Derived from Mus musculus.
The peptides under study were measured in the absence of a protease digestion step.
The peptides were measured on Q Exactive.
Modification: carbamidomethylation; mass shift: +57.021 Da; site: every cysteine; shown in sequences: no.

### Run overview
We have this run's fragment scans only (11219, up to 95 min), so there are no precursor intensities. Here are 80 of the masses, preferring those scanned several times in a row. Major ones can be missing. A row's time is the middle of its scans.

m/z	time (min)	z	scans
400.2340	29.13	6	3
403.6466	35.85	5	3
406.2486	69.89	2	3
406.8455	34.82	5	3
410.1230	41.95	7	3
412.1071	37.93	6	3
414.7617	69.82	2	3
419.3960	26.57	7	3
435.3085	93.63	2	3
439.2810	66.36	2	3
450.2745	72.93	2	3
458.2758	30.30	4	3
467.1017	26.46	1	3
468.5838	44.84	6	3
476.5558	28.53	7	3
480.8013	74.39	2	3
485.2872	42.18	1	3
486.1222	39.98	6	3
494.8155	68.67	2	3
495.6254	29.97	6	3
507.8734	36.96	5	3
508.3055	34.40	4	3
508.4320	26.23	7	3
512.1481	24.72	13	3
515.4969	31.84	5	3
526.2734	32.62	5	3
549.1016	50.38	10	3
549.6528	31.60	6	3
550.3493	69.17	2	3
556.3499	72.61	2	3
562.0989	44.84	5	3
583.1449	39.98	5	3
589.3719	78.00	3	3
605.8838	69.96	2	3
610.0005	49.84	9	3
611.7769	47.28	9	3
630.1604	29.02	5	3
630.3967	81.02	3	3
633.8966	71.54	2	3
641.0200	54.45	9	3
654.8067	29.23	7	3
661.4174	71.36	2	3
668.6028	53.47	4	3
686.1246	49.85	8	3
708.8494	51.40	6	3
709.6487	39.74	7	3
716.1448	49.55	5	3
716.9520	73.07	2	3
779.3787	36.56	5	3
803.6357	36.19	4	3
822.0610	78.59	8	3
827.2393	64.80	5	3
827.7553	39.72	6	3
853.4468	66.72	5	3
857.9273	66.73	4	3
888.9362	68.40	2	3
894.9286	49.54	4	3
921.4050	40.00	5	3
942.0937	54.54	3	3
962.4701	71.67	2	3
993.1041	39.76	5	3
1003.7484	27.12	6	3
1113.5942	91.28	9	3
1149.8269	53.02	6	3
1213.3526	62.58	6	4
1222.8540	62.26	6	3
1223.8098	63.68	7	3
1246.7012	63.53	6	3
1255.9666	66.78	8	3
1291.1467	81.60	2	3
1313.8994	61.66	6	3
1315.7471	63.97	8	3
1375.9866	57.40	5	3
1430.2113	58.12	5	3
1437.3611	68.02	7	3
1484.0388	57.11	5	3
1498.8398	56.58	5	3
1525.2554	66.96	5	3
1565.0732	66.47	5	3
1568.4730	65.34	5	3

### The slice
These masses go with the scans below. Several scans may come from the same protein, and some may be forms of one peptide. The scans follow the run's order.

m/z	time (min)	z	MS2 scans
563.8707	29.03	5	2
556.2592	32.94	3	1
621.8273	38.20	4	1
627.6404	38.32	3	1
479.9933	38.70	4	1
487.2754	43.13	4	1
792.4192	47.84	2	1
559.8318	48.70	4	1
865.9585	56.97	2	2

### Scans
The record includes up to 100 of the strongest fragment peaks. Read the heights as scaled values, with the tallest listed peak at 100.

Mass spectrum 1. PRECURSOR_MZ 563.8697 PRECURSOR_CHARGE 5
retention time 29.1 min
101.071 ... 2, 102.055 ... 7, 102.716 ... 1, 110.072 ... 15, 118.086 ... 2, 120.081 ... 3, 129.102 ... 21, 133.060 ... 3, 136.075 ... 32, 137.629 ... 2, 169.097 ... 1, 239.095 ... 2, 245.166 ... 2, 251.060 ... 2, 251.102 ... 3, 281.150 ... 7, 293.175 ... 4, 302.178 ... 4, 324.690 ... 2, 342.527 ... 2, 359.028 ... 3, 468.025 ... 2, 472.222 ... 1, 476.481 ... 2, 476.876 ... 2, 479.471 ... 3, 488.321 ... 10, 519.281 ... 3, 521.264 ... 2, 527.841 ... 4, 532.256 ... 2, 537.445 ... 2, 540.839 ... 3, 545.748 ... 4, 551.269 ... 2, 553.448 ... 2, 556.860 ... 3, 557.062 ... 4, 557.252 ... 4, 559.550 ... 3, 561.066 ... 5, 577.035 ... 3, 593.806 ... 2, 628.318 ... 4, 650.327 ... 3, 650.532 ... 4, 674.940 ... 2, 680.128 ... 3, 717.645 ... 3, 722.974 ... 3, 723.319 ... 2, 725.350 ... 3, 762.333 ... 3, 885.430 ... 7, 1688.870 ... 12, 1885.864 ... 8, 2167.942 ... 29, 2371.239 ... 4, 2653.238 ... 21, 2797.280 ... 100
Rank 1: KKIYDGGARTEDDEQSHPTKYDYV
Confidence in the match: 0.90
Could also be: none found
Peak identities:
imm. Q 101.071
imm. E 102.055
imm. H 110.072
y(1) 118.086
b(2)++ 129.102
imm. Y 136.075
y(2) 281.150
b(5)++ 324.690
y(19)+++ 723.319
b(13)++ 725.350
y(7) 885.430
y(19) 2167.942

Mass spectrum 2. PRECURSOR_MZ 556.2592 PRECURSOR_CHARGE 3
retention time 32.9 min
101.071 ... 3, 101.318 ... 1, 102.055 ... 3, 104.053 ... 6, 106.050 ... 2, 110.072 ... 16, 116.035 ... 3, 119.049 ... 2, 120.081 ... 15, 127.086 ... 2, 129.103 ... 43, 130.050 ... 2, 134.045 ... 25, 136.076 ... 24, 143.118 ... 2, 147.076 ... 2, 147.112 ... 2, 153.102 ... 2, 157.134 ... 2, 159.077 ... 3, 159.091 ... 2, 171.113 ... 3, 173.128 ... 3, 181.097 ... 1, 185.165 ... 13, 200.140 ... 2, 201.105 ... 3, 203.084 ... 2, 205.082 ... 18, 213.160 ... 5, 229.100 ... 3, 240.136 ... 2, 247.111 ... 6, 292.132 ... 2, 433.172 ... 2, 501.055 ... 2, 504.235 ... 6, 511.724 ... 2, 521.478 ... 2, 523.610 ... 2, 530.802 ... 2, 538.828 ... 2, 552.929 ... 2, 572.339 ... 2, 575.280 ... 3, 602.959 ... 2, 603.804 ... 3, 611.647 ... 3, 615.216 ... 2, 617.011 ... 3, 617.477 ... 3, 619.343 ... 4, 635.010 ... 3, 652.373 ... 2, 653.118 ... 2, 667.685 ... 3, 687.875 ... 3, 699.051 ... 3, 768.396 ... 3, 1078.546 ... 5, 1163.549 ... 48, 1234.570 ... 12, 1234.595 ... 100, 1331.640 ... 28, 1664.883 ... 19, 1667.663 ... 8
Rank 1: IVYQGHHGDVGAPMAD
Confidence in the match: 0.90
Could also be: none found
Peak identities:
imm. Q 101.071
imm. M 104.053
imm. H 110.072
y(1)-H2O 116.035
y(1) 134.045
imm. Y 136.076
a(2) 185.165
int PM-CO 201.105
int MA 203.084
y(2) 205.082
b(2) 213.160
int PM 229.100
y(4) 433.172
b(9)++ 504.235
b(11) 1163.549
b(12) 1234.595
b(13) 1331.640

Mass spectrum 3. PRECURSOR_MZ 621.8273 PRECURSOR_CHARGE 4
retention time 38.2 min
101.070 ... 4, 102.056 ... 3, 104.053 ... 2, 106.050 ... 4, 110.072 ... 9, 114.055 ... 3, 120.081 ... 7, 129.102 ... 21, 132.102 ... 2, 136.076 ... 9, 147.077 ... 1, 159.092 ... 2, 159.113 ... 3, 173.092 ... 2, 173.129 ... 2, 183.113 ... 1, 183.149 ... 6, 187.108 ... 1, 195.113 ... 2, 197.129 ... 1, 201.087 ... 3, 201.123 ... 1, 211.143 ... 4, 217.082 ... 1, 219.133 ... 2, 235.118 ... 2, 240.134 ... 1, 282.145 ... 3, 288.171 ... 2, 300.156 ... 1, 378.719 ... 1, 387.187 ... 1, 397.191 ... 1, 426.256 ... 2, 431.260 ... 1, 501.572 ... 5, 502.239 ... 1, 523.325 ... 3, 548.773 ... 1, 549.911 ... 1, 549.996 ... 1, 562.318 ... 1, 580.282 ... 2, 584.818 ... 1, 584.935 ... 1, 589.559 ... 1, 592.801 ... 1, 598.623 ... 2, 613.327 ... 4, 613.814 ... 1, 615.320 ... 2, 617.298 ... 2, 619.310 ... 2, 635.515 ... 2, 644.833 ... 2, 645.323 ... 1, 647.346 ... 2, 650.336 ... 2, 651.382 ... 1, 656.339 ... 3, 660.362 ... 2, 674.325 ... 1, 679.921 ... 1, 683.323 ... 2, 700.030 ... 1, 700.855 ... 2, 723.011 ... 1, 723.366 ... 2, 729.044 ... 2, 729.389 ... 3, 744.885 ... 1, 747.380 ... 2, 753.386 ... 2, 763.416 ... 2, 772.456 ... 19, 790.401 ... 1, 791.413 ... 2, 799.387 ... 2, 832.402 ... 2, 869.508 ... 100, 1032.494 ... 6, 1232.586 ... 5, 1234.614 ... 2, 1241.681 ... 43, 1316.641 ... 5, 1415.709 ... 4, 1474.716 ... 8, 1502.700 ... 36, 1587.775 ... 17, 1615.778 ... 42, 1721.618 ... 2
Rank 1: [+42.0106]-ASVSTHGNQEKSPHLPPLSKQSL
Confidence in the match: 0.99
Could also be: none found
Peak identities:
imm. Q 101.070
imm. E 102.056
imm. H 110.072
b(1) 114.055
y(1) 132.102
int SV-CO 159.113
a(2) 173.092
int LP-CO 183.149
int SV 187.108
int PP 195.113
b(2) 201.087
y(2)-H2O 201.123
int LP 211.143
y(2) 219.133
int PH 235.118
b(3)-H2O 282.145
b(3) 300.156
b(4) 387.187
y(8)-H2O++ 426.256
b(14)+++ 501.572
int PPLSK 523.325
y(5) 562.318
int PPLSKQ 651.382
b(13)-H2O++ 674.325
b(13)++ 683.323
y(19)+++ 700.030
y(20)+++ 729.044
y(7) 772.456
b(15)-H2O++ 799.387
y(8) 869.508
b(14) 1502.700
b(15) 1615.778

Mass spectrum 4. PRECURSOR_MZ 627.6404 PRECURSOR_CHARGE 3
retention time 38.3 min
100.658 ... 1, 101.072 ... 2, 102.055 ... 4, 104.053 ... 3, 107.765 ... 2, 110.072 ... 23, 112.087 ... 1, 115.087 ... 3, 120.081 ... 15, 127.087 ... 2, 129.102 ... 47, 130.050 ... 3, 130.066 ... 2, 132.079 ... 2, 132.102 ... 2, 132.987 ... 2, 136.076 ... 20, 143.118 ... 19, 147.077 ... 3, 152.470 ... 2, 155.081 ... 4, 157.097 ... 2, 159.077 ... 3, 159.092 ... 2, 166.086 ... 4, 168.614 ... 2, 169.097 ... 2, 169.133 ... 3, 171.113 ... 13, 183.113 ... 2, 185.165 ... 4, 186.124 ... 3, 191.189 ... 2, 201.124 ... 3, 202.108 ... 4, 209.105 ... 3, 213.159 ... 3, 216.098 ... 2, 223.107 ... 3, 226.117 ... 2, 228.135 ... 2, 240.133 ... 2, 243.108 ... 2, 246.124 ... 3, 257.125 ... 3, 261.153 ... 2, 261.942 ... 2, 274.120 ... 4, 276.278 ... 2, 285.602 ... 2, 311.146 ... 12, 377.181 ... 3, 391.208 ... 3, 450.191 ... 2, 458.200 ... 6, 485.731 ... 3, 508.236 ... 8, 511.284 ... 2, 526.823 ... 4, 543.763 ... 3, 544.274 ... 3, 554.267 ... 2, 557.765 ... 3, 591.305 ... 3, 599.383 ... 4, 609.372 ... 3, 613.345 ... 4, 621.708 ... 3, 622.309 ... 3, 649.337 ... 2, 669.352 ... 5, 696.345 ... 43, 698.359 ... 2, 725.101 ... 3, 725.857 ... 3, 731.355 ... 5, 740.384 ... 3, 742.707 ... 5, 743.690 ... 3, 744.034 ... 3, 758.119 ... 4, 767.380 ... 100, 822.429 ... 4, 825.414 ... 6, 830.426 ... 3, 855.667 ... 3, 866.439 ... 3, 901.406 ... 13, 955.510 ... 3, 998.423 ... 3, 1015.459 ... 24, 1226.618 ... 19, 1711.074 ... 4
Rank 1: AVSYHASGQNVAYRPGGF
Confidence in the match: 0.90
Could also be: none found
Peak identities:
imm. Q 101.072
imm. H 110.072
imm. R-NH3 112.087
imm. F 120.081
int PG-CO 127.087
imm. Y 136.076
a(2) 143.118
int PG 155.081
int AS 159.077
y(1) 166.086
b(2) 171.113
int HA 209.105
int ASG 216.098
y(2) 223.107
b(3)-H2O 240.133
int QN 243.108
y(4) 377.181
int AYR 391.208
b(10)++ 508.236
b(11)++ 557.765
y(6) 696.345
y(7) 767.380
y(8) 866.439
b(9) 901.406
b(10)-NH3 998.423
b(10) 1015.459

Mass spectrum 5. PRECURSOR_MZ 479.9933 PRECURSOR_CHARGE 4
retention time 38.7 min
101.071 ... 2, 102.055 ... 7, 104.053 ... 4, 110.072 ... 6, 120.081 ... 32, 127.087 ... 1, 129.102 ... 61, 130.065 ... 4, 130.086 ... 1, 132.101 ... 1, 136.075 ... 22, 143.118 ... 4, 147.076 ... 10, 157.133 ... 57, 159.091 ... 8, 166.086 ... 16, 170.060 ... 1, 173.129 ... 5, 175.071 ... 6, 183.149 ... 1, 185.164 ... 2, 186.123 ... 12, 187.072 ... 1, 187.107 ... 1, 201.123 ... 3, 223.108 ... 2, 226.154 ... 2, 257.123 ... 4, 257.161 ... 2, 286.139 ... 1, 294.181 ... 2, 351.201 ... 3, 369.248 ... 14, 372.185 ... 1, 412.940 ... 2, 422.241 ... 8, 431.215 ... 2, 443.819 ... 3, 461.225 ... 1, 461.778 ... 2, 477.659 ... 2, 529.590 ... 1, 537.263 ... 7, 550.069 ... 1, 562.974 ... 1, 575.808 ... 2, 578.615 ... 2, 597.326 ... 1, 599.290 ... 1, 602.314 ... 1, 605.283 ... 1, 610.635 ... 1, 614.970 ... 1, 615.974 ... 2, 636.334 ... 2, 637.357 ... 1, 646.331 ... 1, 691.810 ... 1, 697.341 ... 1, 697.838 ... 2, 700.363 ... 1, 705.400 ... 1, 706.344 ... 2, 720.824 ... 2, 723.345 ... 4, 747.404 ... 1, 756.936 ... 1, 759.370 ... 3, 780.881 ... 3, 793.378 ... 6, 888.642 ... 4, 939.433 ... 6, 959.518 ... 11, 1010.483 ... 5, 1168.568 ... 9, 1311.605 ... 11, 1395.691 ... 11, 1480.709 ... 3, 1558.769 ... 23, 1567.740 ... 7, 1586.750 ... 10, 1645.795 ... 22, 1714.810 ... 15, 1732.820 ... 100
Rank 1: ALSSYTRSKEAWDAGKF
Confidence in the match: 0.99
Could also be: none found
Peak identities:
imm. E 102.055
imm. F 120.081
imm. Y 136.075
int SS-CO 147.076
a(2) 157.133
imm. W 159.091
y(1) 166.086
int LS-CO 173.129
int SS 175.071
int GK 186.123
int DA 187.072
int LS 201.123
int AGK 257.161
y(2) 294.181
y(3) 351.201
int DAGK 372.185
y(4) 422.241
y(5) 537.263
b(6)-H2O 605.283
y(16)+++ 615.974
y(6) 723.345
y(12) 1395.691
y(13) 1558.769
y(14) 1645.795
y(15)-H2O 1714.810
y(15) 1732.820

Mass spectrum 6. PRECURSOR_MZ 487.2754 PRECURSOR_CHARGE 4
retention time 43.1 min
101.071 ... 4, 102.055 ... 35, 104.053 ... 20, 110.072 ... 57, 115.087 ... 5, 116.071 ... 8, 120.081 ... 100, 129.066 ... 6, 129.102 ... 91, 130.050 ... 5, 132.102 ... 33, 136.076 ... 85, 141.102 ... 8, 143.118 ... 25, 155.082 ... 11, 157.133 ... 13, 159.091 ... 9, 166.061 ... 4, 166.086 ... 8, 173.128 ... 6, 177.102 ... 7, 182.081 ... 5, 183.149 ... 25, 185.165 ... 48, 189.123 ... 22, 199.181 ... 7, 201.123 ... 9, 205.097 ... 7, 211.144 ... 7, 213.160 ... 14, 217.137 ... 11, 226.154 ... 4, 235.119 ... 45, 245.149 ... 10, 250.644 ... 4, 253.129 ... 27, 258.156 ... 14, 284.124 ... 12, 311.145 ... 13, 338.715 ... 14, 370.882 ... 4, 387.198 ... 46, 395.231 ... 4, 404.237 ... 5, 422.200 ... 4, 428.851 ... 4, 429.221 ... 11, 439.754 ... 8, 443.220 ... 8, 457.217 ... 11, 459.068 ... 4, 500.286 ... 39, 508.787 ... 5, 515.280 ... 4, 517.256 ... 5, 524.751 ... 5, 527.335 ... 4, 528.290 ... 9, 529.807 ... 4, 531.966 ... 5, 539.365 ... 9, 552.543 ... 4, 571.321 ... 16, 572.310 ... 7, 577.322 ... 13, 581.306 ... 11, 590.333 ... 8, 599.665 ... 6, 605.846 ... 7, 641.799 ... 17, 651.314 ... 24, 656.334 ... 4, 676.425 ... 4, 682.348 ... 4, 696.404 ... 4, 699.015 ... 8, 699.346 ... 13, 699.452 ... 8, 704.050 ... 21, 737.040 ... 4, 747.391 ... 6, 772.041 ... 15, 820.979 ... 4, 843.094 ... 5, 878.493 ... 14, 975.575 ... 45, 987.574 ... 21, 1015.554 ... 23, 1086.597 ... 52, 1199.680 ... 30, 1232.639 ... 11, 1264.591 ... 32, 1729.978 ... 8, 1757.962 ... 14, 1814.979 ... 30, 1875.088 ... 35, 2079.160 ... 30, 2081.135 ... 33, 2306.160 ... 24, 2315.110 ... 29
Rank 1: ARIVVHMAHALKPGEFGL
Confidence in the match: 0.99
Could also be: none found
Peak identities:
imm. E 102.055
imm. M 104.053
imm. H 110.072
imm. F 120.081
y(1) 132.102
y(2) 189.123
int PGE 284.124
b(6)++ 338.715
b(7)-H2O++ 395.231
b(7)++ 404.237
b(8)++ 439.754
b(5) 539.365
b(6) 676.425
b(8) 878.493
b(9) 1015.554
b(10) 1086.597
b(11) 1199.680
b(16) 1757.962
b(17) 1814.979

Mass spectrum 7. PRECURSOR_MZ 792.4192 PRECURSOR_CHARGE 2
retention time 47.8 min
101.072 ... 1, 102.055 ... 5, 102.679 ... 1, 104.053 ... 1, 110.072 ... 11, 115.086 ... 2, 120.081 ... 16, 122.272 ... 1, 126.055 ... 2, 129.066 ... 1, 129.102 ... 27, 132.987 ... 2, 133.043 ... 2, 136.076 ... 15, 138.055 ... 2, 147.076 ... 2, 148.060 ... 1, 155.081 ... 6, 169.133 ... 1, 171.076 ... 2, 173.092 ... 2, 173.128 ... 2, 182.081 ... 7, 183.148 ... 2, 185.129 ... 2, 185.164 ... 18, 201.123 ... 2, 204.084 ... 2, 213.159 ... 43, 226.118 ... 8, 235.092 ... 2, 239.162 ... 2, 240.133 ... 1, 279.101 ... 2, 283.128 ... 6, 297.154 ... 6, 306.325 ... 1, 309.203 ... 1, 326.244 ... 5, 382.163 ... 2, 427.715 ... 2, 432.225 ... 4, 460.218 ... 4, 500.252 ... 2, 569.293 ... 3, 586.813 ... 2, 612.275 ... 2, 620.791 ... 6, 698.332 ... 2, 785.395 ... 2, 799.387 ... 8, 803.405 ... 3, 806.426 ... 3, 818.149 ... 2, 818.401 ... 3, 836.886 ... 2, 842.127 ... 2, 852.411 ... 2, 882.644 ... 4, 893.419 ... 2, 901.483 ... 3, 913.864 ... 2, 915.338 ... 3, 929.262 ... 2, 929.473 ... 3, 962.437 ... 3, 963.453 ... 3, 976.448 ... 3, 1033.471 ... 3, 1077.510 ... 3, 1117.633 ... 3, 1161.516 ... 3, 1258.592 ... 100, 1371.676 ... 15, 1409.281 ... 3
Rank 1: VILPGAAYTEKSATY
Confidence in the match: 0.99
Could also be: none found
Peak identities:
int GA-CO 101.072
imm. E 102.055
int GA 129.066
imm. Y 136.076
int PG 155.081
int AT 173.092
y(1) 182.081
a(2) 185.164
b(2) 213.159
int PGA 226.118
y(2) 283.128
int PGAA 297.154
b(3) 326.244
int PGAAY 460.218
y(5) 569.293
y(12)-H2O++ 620.791
y(6) 698.332
y(7) 799.387
y(8) 962.437
y(9) 1033.471
y(12) 1258.592
y(13) 1371.676

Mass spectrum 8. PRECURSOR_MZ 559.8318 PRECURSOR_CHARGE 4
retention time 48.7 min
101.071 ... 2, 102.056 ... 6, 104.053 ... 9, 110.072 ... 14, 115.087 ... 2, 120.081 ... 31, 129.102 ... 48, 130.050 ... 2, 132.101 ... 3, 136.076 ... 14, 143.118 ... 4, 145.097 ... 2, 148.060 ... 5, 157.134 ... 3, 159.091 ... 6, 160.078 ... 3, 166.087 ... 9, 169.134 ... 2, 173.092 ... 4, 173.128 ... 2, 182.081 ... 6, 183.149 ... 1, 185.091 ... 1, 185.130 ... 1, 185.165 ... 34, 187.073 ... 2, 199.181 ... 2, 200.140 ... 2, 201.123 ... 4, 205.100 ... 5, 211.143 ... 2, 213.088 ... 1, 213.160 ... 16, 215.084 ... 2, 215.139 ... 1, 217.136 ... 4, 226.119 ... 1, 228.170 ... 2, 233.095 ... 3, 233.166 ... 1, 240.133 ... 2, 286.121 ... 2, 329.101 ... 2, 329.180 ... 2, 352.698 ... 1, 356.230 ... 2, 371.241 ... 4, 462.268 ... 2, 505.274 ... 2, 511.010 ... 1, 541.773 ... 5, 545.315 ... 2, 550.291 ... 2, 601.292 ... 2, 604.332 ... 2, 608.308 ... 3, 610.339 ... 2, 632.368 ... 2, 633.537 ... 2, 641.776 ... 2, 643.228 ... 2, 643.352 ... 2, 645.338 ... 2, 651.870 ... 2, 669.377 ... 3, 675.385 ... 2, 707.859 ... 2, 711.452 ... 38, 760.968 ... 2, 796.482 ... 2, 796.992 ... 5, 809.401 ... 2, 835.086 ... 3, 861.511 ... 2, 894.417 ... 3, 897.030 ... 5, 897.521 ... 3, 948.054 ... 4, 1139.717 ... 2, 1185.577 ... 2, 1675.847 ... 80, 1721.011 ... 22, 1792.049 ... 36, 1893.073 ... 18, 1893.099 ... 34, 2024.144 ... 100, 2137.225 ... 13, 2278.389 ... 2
Rank 1: VLMTAEAAQRLNVKPLARIAA
Confidence in the match: 0.90
Could also be: none found
Peak identities:
imm. Q 101.071
imm. E 102.056
imm. M 104.053
int TA-CO 145.097
int LA-CO 157.134
int TA 173.092
int PL-CO 183.149
int LA 185.130
a(2) 185.165
int MT-CO 205.100
int PL 211.143
b(2) 213.160
int MT-H2O 215.084
int VK 228.170
int MT 233.095
y(7)++ 356.230
b(6) 645.338
y(19)+++ 675.385
y(7) 711.452
y(14)++ 760.968
y(15)++ 796.482
y(16) 1721.011
y(17) 1792.049
y(18) 1893.099
y(19) 2024.144
y(20) 2137.225

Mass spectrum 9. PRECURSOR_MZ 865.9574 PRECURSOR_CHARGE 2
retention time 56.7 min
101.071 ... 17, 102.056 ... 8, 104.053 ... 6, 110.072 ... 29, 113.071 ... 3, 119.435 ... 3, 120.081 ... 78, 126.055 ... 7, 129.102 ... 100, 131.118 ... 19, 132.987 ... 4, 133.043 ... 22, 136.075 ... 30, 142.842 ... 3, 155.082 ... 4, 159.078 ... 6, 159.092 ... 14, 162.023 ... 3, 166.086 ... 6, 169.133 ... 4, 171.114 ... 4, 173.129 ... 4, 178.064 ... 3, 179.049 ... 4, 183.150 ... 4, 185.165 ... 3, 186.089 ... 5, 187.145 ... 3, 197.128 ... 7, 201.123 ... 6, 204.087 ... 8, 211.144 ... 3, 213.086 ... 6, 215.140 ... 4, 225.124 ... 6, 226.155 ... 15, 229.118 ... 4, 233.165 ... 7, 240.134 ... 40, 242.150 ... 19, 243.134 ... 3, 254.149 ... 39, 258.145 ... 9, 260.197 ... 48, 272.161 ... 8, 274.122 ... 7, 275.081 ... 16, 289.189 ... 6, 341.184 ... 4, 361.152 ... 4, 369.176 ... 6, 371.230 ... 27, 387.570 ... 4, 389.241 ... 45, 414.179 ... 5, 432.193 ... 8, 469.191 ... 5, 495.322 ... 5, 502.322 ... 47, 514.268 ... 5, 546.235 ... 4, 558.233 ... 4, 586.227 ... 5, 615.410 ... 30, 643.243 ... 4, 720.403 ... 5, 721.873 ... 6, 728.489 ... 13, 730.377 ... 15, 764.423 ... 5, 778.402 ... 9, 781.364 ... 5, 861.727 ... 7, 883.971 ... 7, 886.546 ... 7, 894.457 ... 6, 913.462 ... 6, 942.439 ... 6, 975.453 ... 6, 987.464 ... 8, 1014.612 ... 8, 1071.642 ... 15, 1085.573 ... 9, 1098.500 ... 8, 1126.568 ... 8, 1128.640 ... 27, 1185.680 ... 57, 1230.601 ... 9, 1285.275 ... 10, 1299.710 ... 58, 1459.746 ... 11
Rank 1: ASICNGGGGASALLIEKL
Confidence in the match: 0.99
Could also be: none found
Peak identities:
imm. E 102.056
imm. C(cam) 133.043
b(2) 159.078
int SI-CO 173.129
int SI 201.123
int IE-CO 215.140
int IE-H2O 225.124
int EK-H2O 240.134
int IE 243.134
b(3)-H2O 254.149
int EK 258.145
y(2) 260.197
b(3) 272.161
int IC 274.122
int CN 275.081
int SIC 361.152
y(3)-H2O 371.230
y(3) 389.241
b(4)-H2O 414.179
b(4) 432.193
y(4) 502.322
b(5) 546.235
b(6)-NH3 586.227
y(5) 615.410
b(7)-NH3 643.243
y(15)-NH3++ 721.873
y(6) 728.489
y(15)++ 730.377
y(16)-NH3++ 778.402
y(8) 886.546
y(10) 1014.612
y(11) 1071.642
b(13)-H2O 1098.500
y(12) 1128.640
y(13) 1185.680
y(14) 1299.710
y(15) 1459.746

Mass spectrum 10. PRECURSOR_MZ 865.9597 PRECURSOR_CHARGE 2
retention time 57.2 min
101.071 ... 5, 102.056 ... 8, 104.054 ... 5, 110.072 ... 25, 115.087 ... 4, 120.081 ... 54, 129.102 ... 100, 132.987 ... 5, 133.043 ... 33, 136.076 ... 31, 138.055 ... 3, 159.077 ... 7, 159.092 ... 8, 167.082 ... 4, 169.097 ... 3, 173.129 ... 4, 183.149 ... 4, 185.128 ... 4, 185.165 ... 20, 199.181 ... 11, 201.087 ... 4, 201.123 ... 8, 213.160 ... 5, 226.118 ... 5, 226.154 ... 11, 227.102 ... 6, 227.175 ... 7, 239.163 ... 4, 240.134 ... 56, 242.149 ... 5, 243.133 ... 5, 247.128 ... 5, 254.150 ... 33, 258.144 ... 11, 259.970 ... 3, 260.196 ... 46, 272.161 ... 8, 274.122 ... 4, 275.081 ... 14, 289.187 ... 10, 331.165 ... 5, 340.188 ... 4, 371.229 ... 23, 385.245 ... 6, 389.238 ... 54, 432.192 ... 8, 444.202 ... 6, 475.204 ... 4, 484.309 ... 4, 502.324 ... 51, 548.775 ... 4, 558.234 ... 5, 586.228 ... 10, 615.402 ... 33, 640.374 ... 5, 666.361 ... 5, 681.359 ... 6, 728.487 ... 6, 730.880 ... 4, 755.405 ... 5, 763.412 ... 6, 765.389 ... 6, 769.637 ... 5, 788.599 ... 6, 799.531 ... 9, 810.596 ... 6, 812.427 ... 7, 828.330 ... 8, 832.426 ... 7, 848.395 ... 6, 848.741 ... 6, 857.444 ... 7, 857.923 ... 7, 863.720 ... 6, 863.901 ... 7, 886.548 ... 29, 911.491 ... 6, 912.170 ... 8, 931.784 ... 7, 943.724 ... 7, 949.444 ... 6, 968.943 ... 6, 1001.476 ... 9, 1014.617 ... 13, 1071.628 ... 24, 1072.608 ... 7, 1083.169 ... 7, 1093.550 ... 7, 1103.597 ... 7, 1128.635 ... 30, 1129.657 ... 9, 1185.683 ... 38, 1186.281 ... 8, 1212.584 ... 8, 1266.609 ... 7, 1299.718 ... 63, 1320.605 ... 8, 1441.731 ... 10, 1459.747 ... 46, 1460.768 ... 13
The same precursor as scan 9. Shared peaks include that scan's y(5), y(6), y(8), y(10), y(11), y(13), y(14) and y(15).
Rank 1: ASICNGGGGASALLIEKL
Confidence in the match: 0.99
Could also be: none found
Peak identities:
imm. E 102.056
imm. C(cam) 133.043
b(2) 159.077
int SI-CO 173.129
int AL 185.128
int LL-CO 199.181
int SI 201.123
int LL 227.175
int EK-H2O 240.134
int IE 243.133
b(3)-H2O 254.150
int EK 258.144
y(2) 260.196
b(3) 272.161
int IC 274.122
int CN 275.081
y(3)-H2O 371.229
int SALL 385.245
y(3) 389.238
b(4) 432.192
y(4)-H2O 484.309
y(4) 502.324
b(6)-NH3 586.228
y(5) 615.402
y(6) 728.487
y(7) 799.531
b(10)-NH3 828.330
p-NH3++ 857.444
y(8) 886.548
y(10) 1014.617
y(11) 1071.628
y(13) 1185.683
b(14)-NH3 1212.584
y(14) 1299.718
y(15)-H2O 1441.731
y(15) 1459.747

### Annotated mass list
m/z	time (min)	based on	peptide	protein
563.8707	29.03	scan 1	KKIYDGGARTEDDEQSHPTKYDYV	Cldn18
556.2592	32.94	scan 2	IVYQGHHGDVGAPMAD	Ndufs1
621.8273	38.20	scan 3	[+42.0106]-ASVSTHGNQEKSPHLPPLSKQSL	Ociad2
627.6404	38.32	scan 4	AVSYHASGQNVAYRPGGF	Cldn18
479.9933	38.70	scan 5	ALSSYTRSKEAWDAGKF	Acat1
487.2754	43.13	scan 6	ARIVVHMAHALKPGEFGL	Acat1
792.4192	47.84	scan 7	VILPGAAYTEKSATY	Ndufs1
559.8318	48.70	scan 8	VLMTAEAAQRLNVKPLARIAA	Acat1
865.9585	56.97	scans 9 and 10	ASICNGGGGASALLIEKL	Acat1

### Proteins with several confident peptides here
- Scans 1 and 4: 2 peptides of Claudin-18 (Cldn18, P56857). These scans cover residues 211-228 and 241-264 of its 264 residues.
- Scans 2 and 7: 2 peptides of NADH-ubiquinone oxidoreductase 75 kDa subunit, mitochondrial (Ndufs1, Q91VD9). These scans cover residues 566-596 of its 727 residues.
- Scans 5, 6, 8, 9 and 10: 4 peptides of Acetyl-CoA acetyltransferase, mitochondrial (Acat1, Q8QZT1). These scans cover residues 212-228, 291-311 and 389-424 of its 424 residues.